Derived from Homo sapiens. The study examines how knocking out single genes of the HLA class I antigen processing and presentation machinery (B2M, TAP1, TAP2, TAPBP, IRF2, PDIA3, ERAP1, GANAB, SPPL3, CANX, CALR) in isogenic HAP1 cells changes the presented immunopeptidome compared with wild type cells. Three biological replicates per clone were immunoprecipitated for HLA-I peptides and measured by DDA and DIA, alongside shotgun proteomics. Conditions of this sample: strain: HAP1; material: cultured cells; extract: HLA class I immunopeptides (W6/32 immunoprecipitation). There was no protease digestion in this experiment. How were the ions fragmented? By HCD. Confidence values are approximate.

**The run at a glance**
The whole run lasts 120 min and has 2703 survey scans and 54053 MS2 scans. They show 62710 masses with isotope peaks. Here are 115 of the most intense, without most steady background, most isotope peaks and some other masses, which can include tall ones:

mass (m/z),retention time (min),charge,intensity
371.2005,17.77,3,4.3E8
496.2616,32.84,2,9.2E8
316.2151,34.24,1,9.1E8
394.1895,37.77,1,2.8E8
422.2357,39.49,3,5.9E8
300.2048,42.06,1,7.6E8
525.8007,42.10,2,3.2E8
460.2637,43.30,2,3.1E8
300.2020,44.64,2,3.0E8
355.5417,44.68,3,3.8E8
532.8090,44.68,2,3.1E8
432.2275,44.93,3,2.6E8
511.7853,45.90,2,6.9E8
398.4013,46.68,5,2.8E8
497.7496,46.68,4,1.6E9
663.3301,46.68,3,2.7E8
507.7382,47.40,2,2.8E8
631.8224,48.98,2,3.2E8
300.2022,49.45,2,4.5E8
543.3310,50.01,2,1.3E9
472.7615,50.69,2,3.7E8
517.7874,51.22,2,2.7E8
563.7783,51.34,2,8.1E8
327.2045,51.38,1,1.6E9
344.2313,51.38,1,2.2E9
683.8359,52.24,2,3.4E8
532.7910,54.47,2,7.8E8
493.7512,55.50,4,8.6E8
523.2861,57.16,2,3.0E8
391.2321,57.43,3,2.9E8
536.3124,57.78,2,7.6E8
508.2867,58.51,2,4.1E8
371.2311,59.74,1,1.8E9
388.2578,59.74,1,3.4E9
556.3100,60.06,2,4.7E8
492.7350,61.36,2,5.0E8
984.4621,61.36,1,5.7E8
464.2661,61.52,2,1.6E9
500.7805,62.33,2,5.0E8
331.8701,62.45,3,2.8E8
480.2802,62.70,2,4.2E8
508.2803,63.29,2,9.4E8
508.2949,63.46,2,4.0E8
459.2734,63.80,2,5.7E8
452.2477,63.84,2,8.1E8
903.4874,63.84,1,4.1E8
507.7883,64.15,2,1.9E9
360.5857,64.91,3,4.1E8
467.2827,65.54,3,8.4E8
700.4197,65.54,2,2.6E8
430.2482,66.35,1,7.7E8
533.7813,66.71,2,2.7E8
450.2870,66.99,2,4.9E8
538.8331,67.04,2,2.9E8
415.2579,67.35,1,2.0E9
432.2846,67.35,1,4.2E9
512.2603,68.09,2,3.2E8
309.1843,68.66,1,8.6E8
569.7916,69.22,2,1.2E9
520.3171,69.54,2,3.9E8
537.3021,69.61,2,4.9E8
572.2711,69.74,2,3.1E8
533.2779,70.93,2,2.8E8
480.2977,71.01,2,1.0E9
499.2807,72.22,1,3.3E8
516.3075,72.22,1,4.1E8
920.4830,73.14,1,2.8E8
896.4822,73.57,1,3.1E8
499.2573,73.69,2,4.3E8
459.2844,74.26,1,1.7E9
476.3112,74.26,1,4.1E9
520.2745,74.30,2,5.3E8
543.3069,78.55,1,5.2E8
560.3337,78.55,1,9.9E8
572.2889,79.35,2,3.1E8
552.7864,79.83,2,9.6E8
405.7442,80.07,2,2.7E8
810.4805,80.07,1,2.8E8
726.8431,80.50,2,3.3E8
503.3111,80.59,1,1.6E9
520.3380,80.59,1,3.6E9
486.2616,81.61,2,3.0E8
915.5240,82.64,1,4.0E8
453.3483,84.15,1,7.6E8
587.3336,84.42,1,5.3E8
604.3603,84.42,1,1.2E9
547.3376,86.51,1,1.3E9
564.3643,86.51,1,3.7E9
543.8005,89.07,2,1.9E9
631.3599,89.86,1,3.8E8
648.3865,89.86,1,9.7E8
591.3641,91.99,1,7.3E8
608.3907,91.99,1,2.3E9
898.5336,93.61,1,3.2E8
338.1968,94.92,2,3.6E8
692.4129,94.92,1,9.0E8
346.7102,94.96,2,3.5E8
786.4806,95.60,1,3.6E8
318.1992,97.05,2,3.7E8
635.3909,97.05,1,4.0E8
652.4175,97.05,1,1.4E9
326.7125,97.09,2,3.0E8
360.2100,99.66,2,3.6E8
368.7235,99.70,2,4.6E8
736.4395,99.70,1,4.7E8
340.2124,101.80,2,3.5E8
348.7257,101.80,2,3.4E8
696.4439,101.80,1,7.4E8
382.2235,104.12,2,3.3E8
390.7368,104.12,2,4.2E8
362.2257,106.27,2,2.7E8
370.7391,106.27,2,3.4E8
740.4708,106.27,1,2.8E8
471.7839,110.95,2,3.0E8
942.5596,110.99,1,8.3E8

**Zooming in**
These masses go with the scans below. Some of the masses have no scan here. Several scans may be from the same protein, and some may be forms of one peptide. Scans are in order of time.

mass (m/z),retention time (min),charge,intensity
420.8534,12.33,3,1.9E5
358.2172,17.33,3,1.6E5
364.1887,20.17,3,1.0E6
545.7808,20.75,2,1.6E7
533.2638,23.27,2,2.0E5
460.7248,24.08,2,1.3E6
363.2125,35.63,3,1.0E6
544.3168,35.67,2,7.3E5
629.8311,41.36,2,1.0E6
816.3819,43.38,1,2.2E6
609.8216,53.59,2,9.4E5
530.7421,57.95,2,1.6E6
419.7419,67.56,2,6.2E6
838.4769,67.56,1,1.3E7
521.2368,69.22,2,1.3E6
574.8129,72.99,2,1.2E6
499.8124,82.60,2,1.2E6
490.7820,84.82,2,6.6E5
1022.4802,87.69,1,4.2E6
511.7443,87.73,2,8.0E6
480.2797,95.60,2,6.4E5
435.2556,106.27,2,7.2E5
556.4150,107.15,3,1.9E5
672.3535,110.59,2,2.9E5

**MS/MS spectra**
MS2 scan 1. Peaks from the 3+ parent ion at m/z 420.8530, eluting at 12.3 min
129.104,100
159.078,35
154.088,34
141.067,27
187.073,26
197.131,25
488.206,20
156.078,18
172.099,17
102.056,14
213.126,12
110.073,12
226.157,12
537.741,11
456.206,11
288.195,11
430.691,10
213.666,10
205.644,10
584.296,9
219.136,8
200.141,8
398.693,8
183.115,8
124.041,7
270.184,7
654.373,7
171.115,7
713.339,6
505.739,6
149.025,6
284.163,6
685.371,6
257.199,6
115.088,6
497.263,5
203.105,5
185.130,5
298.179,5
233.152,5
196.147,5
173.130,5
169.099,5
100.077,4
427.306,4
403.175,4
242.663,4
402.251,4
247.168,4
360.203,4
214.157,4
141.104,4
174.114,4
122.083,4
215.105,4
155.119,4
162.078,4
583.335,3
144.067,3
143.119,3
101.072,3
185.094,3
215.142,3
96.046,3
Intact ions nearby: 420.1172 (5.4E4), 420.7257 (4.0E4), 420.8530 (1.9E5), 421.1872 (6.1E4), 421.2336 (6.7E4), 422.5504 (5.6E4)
Proposed sequence: GEVDM[+15.9949]ESHRNA
Probability: 0.99
Fragment assignments: 102.056 = Imm-E, 110.073 = Imm-H, 159.078 = a2, 187.073 = b2, 360.203 = y3, 398.693 = y7-CH4SO^2, 430.691 = y7^2, 456.206 = y8-CH4SO^2, 488.206 = y8^2, 497.263 = y4, 505.739 = y9-CH4SO^2, 537.741 = y9^2, 584.296 = y5, 713.339 = y6

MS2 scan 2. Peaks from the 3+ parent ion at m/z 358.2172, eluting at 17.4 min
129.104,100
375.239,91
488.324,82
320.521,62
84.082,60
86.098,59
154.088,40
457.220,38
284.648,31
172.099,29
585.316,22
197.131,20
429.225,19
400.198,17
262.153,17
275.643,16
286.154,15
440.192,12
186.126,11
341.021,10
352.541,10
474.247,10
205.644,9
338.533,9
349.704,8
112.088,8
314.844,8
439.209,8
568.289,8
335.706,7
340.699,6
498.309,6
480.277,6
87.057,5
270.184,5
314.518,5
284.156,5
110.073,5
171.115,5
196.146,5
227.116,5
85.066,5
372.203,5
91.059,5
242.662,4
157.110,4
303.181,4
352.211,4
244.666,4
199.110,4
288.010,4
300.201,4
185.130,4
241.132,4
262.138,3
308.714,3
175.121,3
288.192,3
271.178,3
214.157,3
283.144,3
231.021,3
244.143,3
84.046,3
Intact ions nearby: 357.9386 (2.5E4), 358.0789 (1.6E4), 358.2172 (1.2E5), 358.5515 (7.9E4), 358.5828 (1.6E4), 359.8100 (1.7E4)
Proposed sequence: RENGKTVIR
Probability: 0.99
Fragment assignments: 84.046 = Imm-E-H2O, 84.082 = Imm-K-NH3, 86.098 = Imm-L/I, 87.057 = Imm-N, 112.088 = Imm-R-NH3, 157.110 = y1-H2O, 175.121 = y1, 244.666 = y4^2, 271.178 = y2-NH3, 284.156 = b5-H2O^2, 284.648 = b5-NH3^2, 286.154 = b2, 300.201 = y5-NH3^2, 308.714 = y5^2, 352.211 = p-H2O^3, 352.541 = p-NH3^3, 372.203 = a3, 400.198 = b3, 429.225 = a4, 439.209 = b4-H2O, 440.192 = b4-NH3, 457.220 = b4, 488.324 = y4, 568.289 = b5-NH3, 585.316 = b5

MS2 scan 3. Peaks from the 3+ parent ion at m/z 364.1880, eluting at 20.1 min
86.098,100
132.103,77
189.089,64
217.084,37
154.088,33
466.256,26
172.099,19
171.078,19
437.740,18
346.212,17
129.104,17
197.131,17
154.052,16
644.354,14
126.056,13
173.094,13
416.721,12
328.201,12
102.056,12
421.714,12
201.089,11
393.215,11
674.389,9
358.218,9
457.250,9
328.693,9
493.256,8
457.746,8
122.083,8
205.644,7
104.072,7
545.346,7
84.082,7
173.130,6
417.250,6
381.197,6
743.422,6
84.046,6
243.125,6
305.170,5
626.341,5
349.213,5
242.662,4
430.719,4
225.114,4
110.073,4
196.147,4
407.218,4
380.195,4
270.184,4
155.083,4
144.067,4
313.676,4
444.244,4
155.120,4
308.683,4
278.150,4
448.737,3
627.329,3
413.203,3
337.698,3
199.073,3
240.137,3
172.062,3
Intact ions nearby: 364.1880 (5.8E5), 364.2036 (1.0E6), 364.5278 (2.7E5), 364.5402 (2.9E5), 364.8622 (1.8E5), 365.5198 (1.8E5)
Proposed sequence: SEAEEKERL
Probability: 0.99
Fragment assignments: 84.046 = Imm-E-H2O, 84.082 = Imm-K-NH3, 86.098 = Imm-L/I, 102.056 = Imm-E, 132.103 = y1, 173.094 = internal EA-CO, 189.089 = a2, 199.073 = b2-H2O, 201.089 = internal EA, 217.084 = b2, 328.693 = y5-H2O^2, 337.698 = y5^2, 393.215 = y6-H2O^2, 417.250 = y3, 437.740 = y7^2, 493.256 = y8-H2O^2, 545.346 = y4, 674.389 = y5

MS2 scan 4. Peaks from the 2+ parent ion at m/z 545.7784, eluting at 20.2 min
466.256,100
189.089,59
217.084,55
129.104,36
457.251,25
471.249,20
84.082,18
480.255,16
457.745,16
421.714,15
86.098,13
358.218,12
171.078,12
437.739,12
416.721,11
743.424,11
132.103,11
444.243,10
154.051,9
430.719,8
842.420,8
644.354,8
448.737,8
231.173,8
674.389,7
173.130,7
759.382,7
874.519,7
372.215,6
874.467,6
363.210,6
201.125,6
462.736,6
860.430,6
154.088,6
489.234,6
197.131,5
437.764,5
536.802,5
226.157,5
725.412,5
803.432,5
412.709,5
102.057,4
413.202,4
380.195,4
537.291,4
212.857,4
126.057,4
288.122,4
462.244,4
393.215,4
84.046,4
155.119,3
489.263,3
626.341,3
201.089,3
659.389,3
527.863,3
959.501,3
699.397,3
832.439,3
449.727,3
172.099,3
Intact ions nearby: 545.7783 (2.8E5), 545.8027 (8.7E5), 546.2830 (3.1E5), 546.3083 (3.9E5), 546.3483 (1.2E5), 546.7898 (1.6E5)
The same neutral mass as scan 3, at another charge and at about the same time. Recurring here: scan 3's b2, y1, y5 and y7^2.
Proposed sequence: SEAEEKERL
Probability: 0.98
Fragment assignments: 84.046 = Imm-E-H2O, 84.082 = Imm-K-NH3, 86.098 = Imm-L/I, 102.057 = Imm-E, 132.103 = y1, 189.089 = a2, 217.084 = b2, 288.122 = b3, 393.215 = y6-H2O^2, 437.739 = y7^2, 674.389 = y5, 803.432 = y6, 874.467 = y7

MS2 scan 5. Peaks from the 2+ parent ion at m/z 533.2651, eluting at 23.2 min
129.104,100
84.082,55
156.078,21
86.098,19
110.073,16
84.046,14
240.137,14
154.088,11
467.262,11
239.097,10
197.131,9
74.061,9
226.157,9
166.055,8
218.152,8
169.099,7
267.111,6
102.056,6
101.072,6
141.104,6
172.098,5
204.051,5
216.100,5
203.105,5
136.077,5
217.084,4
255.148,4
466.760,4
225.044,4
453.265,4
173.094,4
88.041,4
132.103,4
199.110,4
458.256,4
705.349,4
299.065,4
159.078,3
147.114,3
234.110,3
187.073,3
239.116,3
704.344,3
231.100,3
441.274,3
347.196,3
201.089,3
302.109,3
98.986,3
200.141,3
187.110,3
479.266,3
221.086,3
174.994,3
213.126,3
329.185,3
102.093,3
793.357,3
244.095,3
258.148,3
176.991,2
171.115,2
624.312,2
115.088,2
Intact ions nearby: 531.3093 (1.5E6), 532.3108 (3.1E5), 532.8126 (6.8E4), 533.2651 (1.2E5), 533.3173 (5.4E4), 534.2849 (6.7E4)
Proposed sequence: KEAGTHYIM[+15.9949]
Probability: 0.90
Fragment assignments: 74.061 = Imm-T, 84.046 = Imm-E-H2O, 84.082 = Imm-K-NH3, 86.098 = Imm-L/I, 102.056 = Imm-E, 110.073 = Imm-H, 136.077 = Imm-Y, 166.055 = y1, 240.137 = b2-H2O, 258.148 = b2, 329.185 = b3, 624.312 = b6

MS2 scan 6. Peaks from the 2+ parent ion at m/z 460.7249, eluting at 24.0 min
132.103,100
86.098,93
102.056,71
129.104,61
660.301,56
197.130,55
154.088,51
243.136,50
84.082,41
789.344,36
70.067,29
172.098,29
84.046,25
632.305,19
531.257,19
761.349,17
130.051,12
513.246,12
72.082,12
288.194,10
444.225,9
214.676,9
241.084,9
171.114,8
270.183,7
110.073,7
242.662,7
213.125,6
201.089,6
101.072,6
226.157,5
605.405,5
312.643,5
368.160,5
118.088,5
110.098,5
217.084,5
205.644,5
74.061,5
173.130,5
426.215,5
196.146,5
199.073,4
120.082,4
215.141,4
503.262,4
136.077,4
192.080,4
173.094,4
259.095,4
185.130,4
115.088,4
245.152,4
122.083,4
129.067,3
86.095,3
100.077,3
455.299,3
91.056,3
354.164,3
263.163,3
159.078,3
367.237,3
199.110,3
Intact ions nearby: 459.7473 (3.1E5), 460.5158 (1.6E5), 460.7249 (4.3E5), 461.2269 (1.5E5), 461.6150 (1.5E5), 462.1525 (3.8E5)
Proposed sequence: REASSEEL
Probability: 0.99
Fragment assignments: 84.046 = Imm-E-H2O, 86.098 = Imm-L/I, 102.056 = Imm-E, 132.103 = y1, 243.136 = y2-H2O, 426.215 = b4-H2O, 444.225 = b4, 503.262 = a5, 513.246 = b5-H2O, 531.257 = b5, 632.305 = a6, 660.301 = b6, 761.349 = a7, 789.344 = b7

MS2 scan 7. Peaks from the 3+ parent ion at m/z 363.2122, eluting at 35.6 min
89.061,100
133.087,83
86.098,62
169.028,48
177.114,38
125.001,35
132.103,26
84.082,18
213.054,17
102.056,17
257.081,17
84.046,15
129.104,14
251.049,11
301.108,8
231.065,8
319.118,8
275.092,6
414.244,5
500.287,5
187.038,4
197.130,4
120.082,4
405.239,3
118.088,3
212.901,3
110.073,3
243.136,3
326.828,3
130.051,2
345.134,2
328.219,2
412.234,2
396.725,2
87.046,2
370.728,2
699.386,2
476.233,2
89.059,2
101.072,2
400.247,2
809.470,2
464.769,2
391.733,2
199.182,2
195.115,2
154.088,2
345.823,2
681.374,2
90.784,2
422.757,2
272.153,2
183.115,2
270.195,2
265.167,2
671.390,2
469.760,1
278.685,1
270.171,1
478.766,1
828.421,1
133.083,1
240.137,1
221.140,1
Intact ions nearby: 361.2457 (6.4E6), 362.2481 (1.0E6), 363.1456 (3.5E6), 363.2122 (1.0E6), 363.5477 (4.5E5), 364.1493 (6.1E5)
Proposed sequence: KEARVVGSEL
Probability: 0.90
Fragment assignments: 84.046 = Imm-E-H2O, 84.082 = Imm-K-NH3, 86.098 = Imm-L/I, 102.056 = Imm-E, 132.103 = y1, 240.137 = b2-H2O, 243.136 = y2-H2O, 370.728 = b7^2, 405.239 = b8-H2O^2, 414.244 = b8^2, 469.760 = b9-H2O^2, 478.766 = b9^2, 809.470 = b8-H2O

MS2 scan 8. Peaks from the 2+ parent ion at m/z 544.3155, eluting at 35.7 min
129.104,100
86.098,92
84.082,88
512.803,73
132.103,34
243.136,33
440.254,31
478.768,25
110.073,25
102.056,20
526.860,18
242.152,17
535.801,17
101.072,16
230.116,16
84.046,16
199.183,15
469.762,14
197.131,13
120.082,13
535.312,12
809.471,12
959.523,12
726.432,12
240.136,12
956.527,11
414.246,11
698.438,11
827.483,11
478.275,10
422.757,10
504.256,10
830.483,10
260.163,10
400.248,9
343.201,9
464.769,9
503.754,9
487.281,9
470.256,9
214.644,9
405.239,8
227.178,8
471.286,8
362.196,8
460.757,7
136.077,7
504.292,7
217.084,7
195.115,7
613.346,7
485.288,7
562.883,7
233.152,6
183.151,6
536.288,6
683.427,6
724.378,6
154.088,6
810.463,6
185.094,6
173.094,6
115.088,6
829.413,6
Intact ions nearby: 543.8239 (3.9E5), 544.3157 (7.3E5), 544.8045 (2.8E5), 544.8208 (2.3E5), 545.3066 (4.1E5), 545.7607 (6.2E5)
The same neutral mass as scan 7, in a different charge state and at about the same time. Shared peaks include scan 7's b8^2, b9^2 and y1.
Proposed sequence: KEARVVGSEL
Probability: 0.90
Could also be: KEGKVREEI (0.10)
More than one sequence is compatible with the scan.
Fragment assignments (top candidate): 84.046 = Imm-E-H2O, 84.082 = Imm-K-NH3, 86.098 = Imm-L/I, 102.056 = Imm-E, 132.103 = y1, 240.136 = b2-H2O, 243.136 = y2-H2O, 343.201 = internal VVGS, 405.239 = b8-H2O^2, 414.246 = b8^2, 469.762 = b9-H2O^2, 470.256 = b9-NH3^2, 478.768 = b9^2, 485.288 = b4, 535.312 = p-H2O^2, 535.801 = p-NH3^2, 683.427 = b6, 809.471 = b8-H2O, 810.463 = b8-NH3, 827.483 = b8, 830.483 = y8, 956.527 = b9, 959.523 = y9

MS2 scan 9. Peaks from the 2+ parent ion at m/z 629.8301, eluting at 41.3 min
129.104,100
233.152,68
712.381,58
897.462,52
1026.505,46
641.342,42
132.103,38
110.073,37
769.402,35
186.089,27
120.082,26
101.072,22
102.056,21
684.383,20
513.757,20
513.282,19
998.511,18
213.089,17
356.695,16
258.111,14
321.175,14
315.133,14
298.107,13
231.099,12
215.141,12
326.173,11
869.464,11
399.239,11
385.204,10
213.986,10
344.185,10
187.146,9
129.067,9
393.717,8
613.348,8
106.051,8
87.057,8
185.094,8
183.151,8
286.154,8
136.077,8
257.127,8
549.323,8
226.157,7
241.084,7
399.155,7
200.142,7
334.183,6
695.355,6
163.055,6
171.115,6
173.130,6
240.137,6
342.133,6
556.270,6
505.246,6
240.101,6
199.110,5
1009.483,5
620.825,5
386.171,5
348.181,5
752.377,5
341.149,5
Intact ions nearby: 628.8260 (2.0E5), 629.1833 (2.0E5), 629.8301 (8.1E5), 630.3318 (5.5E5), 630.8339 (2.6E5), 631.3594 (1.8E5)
Proposed sequence: RELNQAGQETL
Probability: 0.99
Fragment assignments: 87.057 = Imm-N, 101.072 = Imm-Q, 102.056 = Imm-E, 129.067 = internal AG, 132.103 = y1, 186.089 = internal GQ, 213.089 = internal ET-H2O, 215.141 = y2-H2O, 231.099 = internal ET, 233.152 = y2, 240.101 = internal QE-H2O, 257.127 = internal QAG, 258.111 = internal QE, 286.154 = b2, 315.133 = internal GQE, 321.175 = b5^2, 344.185 = y3-H2O, 348.181 = b6-NH3^2, 356.695 = b6^2, 385.204 = b7^2, 386.171 = internal AGQE, 399.239 = b3, 505.246 = b9-NH3^2, 513.282 = b4, 513.757 = b9^2, 613.348 = a5, 620.825 = p-H2O^2, 641.342 = b5, 684.383 = a6, 695.355 = b6-NH3, 712.381 = b6, 752.377 = b7-NH3, 769.402 = b7, 869.464 = a8, 897.462 = b8, 998.511 = a9, 1009.483 = b9-NH3, 1026.505 = b9

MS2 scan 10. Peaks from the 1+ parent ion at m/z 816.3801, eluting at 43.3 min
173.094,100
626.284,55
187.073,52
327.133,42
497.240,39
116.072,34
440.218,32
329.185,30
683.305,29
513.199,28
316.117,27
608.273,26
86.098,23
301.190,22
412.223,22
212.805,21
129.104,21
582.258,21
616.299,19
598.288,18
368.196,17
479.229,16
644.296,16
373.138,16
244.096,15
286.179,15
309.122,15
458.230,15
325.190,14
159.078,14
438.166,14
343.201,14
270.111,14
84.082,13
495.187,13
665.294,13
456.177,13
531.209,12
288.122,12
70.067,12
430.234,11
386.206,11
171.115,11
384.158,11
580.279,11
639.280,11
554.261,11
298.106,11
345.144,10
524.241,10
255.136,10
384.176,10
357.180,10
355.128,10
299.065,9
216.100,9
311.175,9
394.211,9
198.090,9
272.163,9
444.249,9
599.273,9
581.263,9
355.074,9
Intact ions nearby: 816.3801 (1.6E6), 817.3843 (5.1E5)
Proposed sequence: GEEGTGLGP
Probability: 0.95
Fragment assignments: 70.067 = Imm-P, 86.098 = Imm-L/I, 116.072 = y1, 159.078 = a2, 171.115 = internal GL, 173.094 = y2, 187.073 = b2, 198.090 = internal GTG-H2O, 216.100 = internal GTG, 272.163 = internal TGL, 286.179 = y3, 288.122 = a3, 316.117 = b3, 325.190 = y4-H2O, 329.185 = internal GTGL, 343.201 = y4, 345.144 = a4, 355.128 = b4-H2O, 373.138 = b4, 444.249 = y5, 456.177 = b5-H2O, 513.199 = b6-H2O, 531.209 = b6, 616.299 = a7, 626.284 = b7-H2O, 644.296 = b7, 683.305 = b8-H2O

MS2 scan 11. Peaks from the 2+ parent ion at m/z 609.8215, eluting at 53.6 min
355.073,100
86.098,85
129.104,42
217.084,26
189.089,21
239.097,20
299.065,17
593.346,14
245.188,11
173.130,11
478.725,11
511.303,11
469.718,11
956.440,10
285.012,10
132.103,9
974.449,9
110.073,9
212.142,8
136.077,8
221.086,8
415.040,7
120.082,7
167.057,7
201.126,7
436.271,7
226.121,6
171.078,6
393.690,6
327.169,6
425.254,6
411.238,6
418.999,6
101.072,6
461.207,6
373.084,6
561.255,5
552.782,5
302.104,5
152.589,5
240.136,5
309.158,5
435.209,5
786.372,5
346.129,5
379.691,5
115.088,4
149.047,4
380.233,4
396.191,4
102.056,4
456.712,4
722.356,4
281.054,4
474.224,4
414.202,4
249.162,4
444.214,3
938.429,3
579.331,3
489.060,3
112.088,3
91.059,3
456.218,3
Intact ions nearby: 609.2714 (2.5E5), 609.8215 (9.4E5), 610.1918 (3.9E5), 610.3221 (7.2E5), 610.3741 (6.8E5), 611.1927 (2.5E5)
Proposed sequence: SEEKSPQTSIL
Probability: 0.99
Fragment assignments: 86.098 = Imm-L/I, 101.072 = Imm-Q, 102.056 = Imm-E, 132.103 = y1, 189.089 = a2, 217.084 = b2, 245.188 = y2, 309.158 = internal PQT-H2O, 327.169 = internal PQT, 346.129 = b3, 393.690 = b7^2, 414.202 = internal SPQT, 435.209 = b8-H2O^2, 444.214 = b8^2, 456.218 = b4-H2O, 474.224 = b4, 478.725 = b9-H2O^2, 561.255 = b5, 786.372 = b7, 956.440 = b9-H2O, 974.449 = b9

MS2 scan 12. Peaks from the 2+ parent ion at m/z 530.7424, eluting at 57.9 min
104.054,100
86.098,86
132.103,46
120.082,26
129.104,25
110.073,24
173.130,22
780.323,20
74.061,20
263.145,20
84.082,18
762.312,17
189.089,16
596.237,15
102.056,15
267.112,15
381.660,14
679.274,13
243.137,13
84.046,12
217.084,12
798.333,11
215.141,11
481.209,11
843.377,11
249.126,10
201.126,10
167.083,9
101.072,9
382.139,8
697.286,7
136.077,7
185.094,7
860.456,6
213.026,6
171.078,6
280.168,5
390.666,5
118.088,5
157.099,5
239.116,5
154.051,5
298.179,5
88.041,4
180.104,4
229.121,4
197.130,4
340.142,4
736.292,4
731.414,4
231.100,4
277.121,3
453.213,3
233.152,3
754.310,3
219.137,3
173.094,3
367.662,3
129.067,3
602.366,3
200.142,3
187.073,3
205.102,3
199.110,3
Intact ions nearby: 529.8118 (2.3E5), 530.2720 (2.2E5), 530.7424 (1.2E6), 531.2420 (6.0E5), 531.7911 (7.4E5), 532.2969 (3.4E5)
Proposed sequence: HEDVDTTML
Probability: 0.99
Fragment assignments: 74.061 = Imm-T, 84.046 = Imm-E-H2O, 86.098 = Imm-L/I, 88.041 = Imm-D, 102.056 = Imm-E, 104.054 = Imm-M, 110.073 = Imm-H, 132.103 = y1, 189.089 = internal DT-CO, 217.084 = internal DT, 239.116 = a2, 263.145 = y2, 267.112 = b2, 340.142 = b6-H2O^2, 382.139 = b3, 390.666 = b7-H2O^2, 453.213 = a4, 481.209 = b4, 596.237 = b5, 679.274 = b6-H2O, 697.286 = b6, 780.323 = b7-H2O, 798.333 = b7

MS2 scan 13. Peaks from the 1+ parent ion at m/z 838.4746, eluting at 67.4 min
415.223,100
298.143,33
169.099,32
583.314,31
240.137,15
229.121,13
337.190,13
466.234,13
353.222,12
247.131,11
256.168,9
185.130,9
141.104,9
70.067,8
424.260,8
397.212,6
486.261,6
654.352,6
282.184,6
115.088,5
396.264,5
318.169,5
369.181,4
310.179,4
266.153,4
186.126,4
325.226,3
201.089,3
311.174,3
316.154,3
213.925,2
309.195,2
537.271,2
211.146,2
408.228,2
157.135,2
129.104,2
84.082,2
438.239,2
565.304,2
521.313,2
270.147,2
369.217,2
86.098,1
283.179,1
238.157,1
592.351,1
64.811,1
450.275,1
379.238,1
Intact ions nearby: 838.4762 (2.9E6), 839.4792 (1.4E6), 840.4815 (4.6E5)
Proposed sequence: ALAPAPAEV
Probability: 0.99
Fragment assignments: 70.067 = Imm-P, 86.098 = Imm-L/I, 141.104 = internal AP-CO, 157.135 = a2, 169.099 = internal AP, 185.130 = b2, 201.089 = internal AE, 229.121 = y2-H2O, 240.137 = internal APA, 247.131 = y2, 256.168 = b3, 266.153 = internal PAP, 282.184 = internal LAP, 298.143 = internal PAE, 318.169 = y3, 325.226 = a4, 337.190 = internal APAP, 353.222 = b4, 369.181 = internal APAE, 396.264 = a5, 397.212 = y4-H2O, 415.223 = y4, 424.260 = b5, 466.234 = internal PAPAE, 486.261 = y5, 521.313 = b6, 565.304 = y6-H2O, 583.314 = y6, 592.351 = b7, 654.352 = y7

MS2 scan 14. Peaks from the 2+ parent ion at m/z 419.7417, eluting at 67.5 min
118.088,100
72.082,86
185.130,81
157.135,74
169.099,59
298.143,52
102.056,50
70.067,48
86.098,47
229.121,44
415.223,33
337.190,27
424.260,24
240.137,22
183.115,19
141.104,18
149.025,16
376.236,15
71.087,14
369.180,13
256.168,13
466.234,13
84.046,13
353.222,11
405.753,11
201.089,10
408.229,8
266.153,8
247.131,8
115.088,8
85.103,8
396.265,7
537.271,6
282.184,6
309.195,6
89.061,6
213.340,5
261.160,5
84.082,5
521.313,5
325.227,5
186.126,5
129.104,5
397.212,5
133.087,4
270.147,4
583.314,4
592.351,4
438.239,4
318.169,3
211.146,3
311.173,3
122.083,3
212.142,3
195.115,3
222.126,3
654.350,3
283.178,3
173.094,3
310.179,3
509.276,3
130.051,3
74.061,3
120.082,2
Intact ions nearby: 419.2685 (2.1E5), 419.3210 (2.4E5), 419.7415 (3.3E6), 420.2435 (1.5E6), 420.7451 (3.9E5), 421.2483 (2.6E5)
Same neutral mass as scan 13, at another charge and at about the same time. Recurring here: scan 13's b5, b6, b7, y2, y3, y4, y6 and y7.
Proposed sequence: ALAPAPAEV
Probability: 0.99
Fragment assignments: 70.067 = Imm-P, 72.082 = Imm-V, 84.046 = Imm-E-H2O, 86.098 = Imm-L/I, 102.056 = Imm-E, 118.088 = y1, 141.104 = internal AP-CO, 157.135 = a2, 169.099 = internal AP, 173.094 = internal AE-CO, 185.130 = b2, 201.089 = internal AE, 229.121 = y2-H2O, 240.137 = internal APA, 247.131 = y2, 256.168 = b3, 266.153 = internal PAP, 282.184 = internal LAP, 298.143 = internal PAE, 318.169 = y3, 325.227 = a4, 337.190 = internal APAP, 353.222 = b4, 369.180 = internal APAE, 396.265 = a5, 397.212 = y4-H2O, 415.223 = y4, 424.260 = b5, 466.234 = internal PAPAE, 521.313 = b6, 583.314 = y6, 592.351 = b7, 654.350 = y7

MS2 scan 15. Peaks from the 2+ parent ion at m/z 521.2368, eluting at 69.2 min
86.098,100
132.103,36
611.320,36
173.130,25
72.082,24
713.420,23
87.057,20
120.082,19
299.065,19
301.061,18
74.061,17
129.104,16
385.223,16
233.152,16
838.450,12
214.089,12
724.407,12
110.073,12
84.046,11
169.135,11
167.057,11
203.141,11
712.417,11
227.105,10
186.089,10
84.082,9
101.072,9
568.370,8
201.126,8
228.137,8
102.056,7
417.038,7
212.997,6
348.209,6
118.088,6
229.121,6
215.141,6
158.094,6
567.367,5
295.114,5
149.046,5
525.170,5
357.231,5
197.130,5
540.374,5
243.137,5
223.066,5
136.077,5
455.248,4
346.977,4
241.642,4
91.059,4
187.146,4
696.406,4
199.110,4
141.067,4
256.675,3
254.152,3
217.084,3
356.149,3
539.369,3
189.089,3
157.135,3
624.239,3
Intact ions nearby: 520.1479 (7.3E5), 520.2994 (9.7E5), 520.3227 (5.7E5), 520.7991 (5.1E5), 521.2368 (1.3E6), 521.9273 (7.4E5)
Proposed sequence: FM[+15.9949]DDVGQTL
Probability: 0.85
Fragment assignments: 72.082 = Imm-V, 74.061 = Imm-T, 84.046 = Imm-Q-NH3, 86.098 = Imm-L/I, 101.072 = Imm-Q, 120.082 = Imm-F, 132.103 = y1, 215.141 = y2-H2O, 233.152 = y2, 295.114 = b2, 525.170 = b4, 624.239 = b5

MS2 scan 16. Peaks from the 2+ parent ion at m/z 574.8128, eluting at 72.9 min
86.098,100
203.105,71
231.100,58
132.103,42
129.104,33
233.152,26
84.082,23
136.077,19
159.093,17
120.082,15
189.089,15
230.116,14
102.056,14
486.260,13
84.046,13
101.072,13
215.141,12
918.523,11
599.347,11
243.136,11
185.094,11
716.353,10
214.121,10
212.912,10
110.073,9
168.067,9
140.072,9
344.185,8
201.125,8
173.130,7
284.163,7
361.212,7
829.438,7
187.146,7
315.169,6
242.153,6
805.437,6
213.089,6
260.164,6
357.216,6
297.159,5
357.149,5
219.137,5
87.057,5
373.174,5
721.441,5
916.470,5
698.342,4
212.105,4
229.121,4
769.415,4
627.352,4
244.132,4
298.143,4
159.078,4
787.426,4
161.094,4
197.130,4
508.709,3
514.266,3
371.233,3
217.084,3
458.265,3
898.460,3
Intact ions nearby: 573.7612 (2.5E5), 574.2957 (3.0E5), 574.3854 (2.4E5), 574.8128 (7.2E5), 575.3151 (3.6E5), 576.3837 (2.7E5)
Proposed sequence: TELDKEISTL
Probability: 0.99
Fragment assignments: 84.046 = Imm-E-H2O, 84.082 = Imm-K-NH3, 86.098 = Imm-L/I, 102.056 = Imm-E, 132.103 = y1, 161.094 = internal ST-CO, 173.130 = internal IS-CO, 189.089 = internal ST, 201.125 = internal IS, 203.105 = a2, 213.089 = b2-H2O, 215.141 = y2-H2O, 229.121 = internal LD, 231.100 = b2, 233.152 = y2, 243.136 = internal EL, 244.132 = internal DK, 344.185 = b3, 357.216 = internal LDK, 371.233 = internal KEI, 373.174 = internal DKE, 458.265 = internal KEIS, 486.260 = internal ELDK, 698.342 = b6-H2O, 716.353 = b6, 787.426 = y7-H2O, 805.437 = y7, 829.438 = b7, 898.460 = b8-H2O, 916.470 = b8, 918.523 = y8

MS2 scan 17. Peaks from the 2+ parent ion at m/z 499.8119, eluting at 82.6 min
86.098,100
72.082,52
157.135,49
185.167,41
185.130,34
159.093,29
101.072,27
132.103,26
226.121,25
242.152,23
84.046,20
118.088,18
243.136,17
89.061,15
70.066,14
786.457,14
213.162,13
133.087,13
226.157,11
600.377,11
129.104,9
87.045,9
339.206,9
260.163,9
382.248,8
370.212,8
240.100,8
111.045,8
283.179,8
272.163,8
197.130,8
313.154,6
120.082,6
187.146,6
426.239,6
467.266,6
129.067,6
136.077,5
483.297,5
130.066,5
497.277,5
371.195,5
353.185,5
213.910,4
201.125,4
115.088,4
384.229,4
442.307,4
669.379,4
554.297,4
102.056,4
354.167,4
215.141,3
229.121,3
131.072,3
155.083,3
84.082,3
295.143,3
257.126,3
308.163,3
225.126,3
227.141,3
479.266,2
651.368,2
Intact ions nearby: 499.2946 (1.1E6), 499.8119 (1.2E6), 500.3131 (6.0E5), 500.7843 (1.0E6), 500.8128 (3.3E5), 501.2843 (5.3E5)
Proposed sequence: VLWTGPKVV
Probability: 0.99
Fragment assignments: 70.066 = Imm-P, 72.082 = Imm-V, 84.082 = Imm-K-NH3, 86.098 = Imm-L/I, 118.088 = y1, 159.093 = Imm-W, 185.167 = a2, 213.162 = b2, 283.179 = internal GPK, 382.248 = internal GPKV, 384.229 = internal TGPK, 442.307 = y4, 600.377 = y6, 786.457 = y7

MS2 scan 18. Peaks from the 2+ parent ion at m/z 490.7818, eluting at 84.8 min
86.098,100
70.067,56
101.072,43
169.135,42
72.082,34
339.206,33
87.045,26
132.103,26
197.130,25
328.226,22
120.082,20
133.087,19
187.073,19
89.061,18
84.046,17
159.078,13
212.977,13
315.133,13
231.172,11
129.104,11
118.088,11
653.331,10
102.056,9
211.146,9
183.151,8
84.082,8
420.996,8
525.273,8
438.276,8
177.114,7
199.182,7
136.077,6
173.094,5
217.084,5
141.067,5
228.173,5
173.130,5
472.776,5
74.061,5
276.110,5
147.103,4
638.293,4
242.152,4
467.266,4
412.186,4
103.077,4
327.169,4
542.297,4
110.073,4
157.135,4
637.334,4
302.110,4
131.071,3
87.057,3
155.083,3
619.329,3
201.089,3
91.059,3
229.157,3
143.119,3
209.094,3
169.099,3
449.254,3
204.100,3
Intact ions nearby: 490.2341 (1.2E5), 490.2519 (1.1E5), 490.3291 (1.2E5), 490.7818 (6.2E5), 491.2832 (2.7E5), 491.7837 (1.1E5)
Proposed sequence: GEQPLQPVL
Probability: 0.99
Fragment assignments: 70.067 = Imm-P, 72.082 = Imm-V, 84.046 = Imm-E-H2O, 86.098 = Imm-L/I, 101.072 = Imm-Q, 102.056 = Imm-E, 132.103 = y1, 159.078 = a2, 169.135 = internal PV-CO, 183.151 = internal PL-CO, 187.073 = b2, 197.130 = internal PV, 211.146 = internal PL, 231.172 = y2, 242.152 = internal LQ, 315.133 = b3, 328.226 = y3, 339.206 = internal QPL, 412.186 = b4, 438.276 = y4-H2O, 467.266 = internal QPLQ, 525.273 = b5, 653.331 = b6

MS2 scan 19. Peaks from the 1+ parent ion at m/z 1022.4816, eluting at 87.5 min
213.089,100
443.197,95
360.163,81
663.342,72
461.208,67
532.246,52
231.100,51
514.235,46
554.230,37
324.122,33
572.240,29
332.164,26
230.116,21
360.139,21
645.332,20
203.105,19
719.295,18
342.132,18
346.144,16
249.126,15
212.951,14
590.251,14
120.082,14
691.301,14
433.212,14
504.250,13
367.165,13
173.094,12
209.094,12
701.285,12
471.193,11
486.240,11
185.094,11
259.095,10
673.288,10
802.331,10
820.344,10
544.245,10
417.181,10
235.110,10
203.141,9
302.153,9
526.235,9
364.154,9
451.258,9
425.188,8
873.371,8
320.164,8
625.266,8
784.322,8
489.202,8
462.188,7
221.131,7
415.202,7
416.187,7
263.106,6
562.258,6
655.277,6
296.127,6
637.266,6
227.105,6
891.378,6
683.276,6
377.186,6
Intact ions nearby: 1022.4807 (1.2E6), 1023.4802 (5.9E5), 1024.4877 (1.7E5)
Proposed sequence: TEEPDFTAL
Probability: 0.99
Fragment assignments: 120.082 = Imm-F, 203.105 = a2, 203.141 = y2, 231.100 = b2, 302.153 = internal FTA-H2O, 320.164 = internal FTA, 324.122 = internal EPD-H2O, 342.132 = internal EPD, 346.144 = internal DFT-H2O, 360.139 = b3, 360.163 = internal PDF, 364.154 = internal DFT, 451.258 = y4, 461.208 = internal PDFT, 489.202 = internal EPDF, 532.246 = internal PDFTA, 645.332 = y6-H2O, 663.342 = y6, 691.301 = a6, 701.285 = b6-H2O, 719.295 = b6, 802.331 = b7-H2O, 820.344 = b7, 873.371 = b8-H2O, 891.378 = b8

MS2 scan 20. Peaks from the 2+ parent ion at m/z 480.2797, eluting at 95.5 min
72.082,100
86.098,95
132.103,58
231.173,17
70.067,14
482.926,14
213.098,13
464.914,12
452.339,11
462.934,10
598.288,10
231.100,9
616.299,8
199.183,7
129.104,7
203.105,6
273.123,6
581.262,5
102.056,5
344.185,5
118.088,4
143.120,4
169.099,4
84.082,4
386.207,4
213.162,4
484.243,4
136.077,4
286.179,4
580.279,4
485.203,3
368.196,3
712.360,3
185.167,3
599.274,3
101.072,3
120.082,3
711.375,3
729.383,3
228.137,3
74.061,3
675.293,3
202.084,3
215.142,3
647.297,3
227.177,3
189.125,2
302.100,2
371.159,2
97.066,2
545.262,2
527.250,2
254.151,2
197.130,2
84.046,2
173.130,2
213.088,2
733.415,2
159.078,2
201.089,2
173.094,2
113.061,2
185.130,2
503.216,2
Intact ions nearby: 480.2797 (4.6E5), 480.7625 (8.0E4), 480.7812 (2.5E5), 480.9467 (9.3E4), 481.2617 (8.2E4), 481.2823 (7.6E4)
Proposed sequence: TEINSALVL
Probability: 0.99
Fragment assignments: 72.082 = Imm-V, 74.061 = a1, 84.046 = Imm-E-H2O, 86.098 = Imm-L/I, 102.056 = Imm-E, 132.103 = y1, 159.078 = internal SA, 185.130 = internal AL, 202.084 = internal NS, 203.105 = a2, 213.088 = b2-H2O, 213.162 = y2-H2O, 228.137 = internal IN, 231.100 = b2, 231.173 = y2, 273.123 = internal NSA, 344.185 = b3, 386.207 = internal INSA, 527.250 = b5-H2O, 545.262 = b5, 598.288 = b6-H2O, 599.274 = b6-NH3, 616.299 = b6, 711.375 = b7-H2O, 712.360 = b7-NH3, 729.383 = b7

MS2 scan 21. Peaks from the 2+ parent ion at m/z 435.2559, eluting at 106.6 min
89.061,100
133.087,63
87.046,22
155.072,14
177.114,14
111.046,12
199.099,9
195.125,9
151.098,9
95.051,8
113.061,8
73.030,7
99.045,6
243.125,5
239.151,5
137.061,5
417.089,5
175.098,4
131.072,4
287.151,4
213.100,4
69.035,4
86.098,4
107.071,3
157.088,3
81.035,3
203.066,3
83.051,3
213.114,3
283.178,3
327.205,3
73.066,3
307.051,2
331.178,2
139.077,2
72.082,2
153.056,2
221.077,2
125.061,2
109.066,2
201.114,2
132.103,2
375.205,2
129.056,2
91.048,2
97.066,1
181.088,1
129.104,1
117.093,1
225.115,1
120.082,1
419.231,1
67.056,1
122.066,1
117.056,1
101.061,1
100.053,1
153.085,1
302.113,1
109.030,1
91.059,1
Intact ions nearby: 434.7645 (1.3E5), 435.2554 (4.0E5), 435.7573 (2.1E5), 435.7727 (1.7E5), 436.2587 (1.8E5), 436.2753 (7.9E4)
Proposed sequence: no reliable match

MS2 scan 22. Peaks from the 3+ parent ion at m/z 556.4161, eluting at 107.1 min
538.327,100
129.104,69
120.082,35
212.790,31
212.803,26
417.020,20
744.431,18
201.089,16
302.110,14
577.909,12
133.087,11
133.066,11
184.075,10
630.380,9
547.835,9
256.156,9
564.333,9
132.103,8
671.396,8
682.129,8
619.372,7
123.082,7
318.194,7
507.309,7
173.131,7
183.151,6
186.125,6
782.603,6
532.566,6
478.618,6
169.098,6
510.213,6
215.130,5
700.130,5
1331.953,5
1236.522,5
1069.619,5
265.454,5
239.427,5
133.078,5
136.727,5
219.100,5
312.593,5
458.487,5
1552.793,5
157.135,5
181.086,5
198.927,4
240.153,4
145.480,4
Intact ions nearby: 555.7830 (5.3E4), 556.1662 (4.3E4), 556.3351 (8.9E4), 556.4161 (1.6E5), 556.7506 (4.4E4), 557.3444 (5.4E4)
Proposed sequence: unknown

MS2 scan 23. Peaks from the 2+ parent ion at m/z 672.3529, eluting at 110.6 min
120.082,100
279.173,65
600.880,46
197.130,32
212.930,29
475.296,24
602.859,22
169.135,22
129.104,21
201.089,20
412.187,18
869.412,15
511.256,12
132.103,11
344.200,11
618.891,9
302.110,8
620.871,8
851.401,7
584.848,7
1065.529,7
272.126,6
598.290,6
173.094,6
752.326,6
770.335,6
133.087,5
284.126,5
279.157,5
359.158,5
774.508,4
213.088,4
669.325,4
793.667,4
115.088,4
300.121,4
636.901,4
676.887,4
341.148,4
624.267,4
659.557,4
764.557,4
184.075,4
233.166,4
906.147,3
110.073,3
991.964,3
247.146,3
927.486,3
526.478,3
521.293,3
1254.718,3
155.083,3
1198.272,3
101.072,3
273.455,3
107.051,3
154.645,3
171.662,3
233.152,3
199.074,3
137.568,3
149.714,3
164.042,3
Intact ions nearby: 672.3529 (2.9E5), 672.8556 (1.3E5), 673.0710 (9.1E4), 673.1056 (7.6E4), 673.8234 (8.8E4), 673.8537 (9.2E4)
Proposed sequence: not identified

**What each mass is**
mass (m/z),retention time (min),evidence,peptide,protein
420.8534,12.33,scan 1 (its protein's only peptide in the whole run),GEVDM[+15.9949]ESHRNA,CD99 (rests on one peptide)
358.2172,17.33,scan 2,RENGKTVIR,PSMA4
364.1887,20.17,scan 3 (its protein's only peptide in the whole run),SEAEEKERL,HGS (rests on one peptide)
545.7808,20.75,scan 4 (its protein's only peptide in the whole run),SEAEEKERL,HGS (rests on one peptide)
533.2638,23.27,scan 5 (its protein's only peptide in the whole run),KEAGTHYIM[+15.9949],ZNF335 (rests on one peptide)
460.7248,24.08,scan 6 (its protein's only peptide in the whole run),REASSEEL,DNAJC11 (rests on one peptide)
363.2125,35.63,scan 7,KEARVVGSEL,NISCH
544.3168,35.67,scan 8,KEARVVGSEL,NISCH
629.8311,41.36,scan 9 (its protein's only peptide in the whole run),RELNQAGQETL,PROC (rests on one peptide)
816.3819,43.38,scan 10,GEEGTGLGP,HECTD1
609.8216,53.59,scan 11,SEEKSPQTSIL,RNF214
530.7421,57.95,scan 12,HEDVDTTML,SESN3
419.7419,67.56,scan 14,ALAPAPAEV,NISCH
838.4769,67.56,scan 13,ALAPAPAEV,NISCH
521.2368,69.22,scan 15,FM[+15.9949]DDVGQTL,HECTD1
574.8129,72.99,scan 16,TELDKEISTL,DAAM1
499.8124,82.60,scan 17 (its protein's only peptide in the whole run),VLWTGPKVV,OGA (rests on one peptide)
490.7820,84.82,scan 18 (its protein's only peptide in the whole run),GEQPLQPVL,NAF1 (rests on one peptide)
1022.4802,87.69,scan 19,TEEPDFTAL,RB1
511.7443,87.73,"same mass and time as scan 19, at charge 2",TEEPDFTAL,RB1
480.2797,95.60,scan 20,TEINSALVL,RB1
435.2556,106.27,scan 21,not assigned,-
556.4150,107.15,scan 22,not assigned,-
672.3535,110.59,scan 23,not assigned,-

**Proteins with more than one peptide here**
- Scans 7, 8, 13 and 14: 2 peptides of Nischarin (NISCH, Q9Y2I1). These scans cover residues 17-26 and 1050-1058 of its 1504 residues.
- Scans 10 and 15: 2 peptides of E3 ubiquitin-protein ligase HECTD1 (HECTD1, Q9ULT8). These scans cover residues 391-399 and 2165-2173 of its 2610 residues.
- Scans 19 and 20: 2 peptides of Retinoblastoma-associated protein (RB1, P06400). These scans cover residues 52-60 and 183-191 of its 928 residues.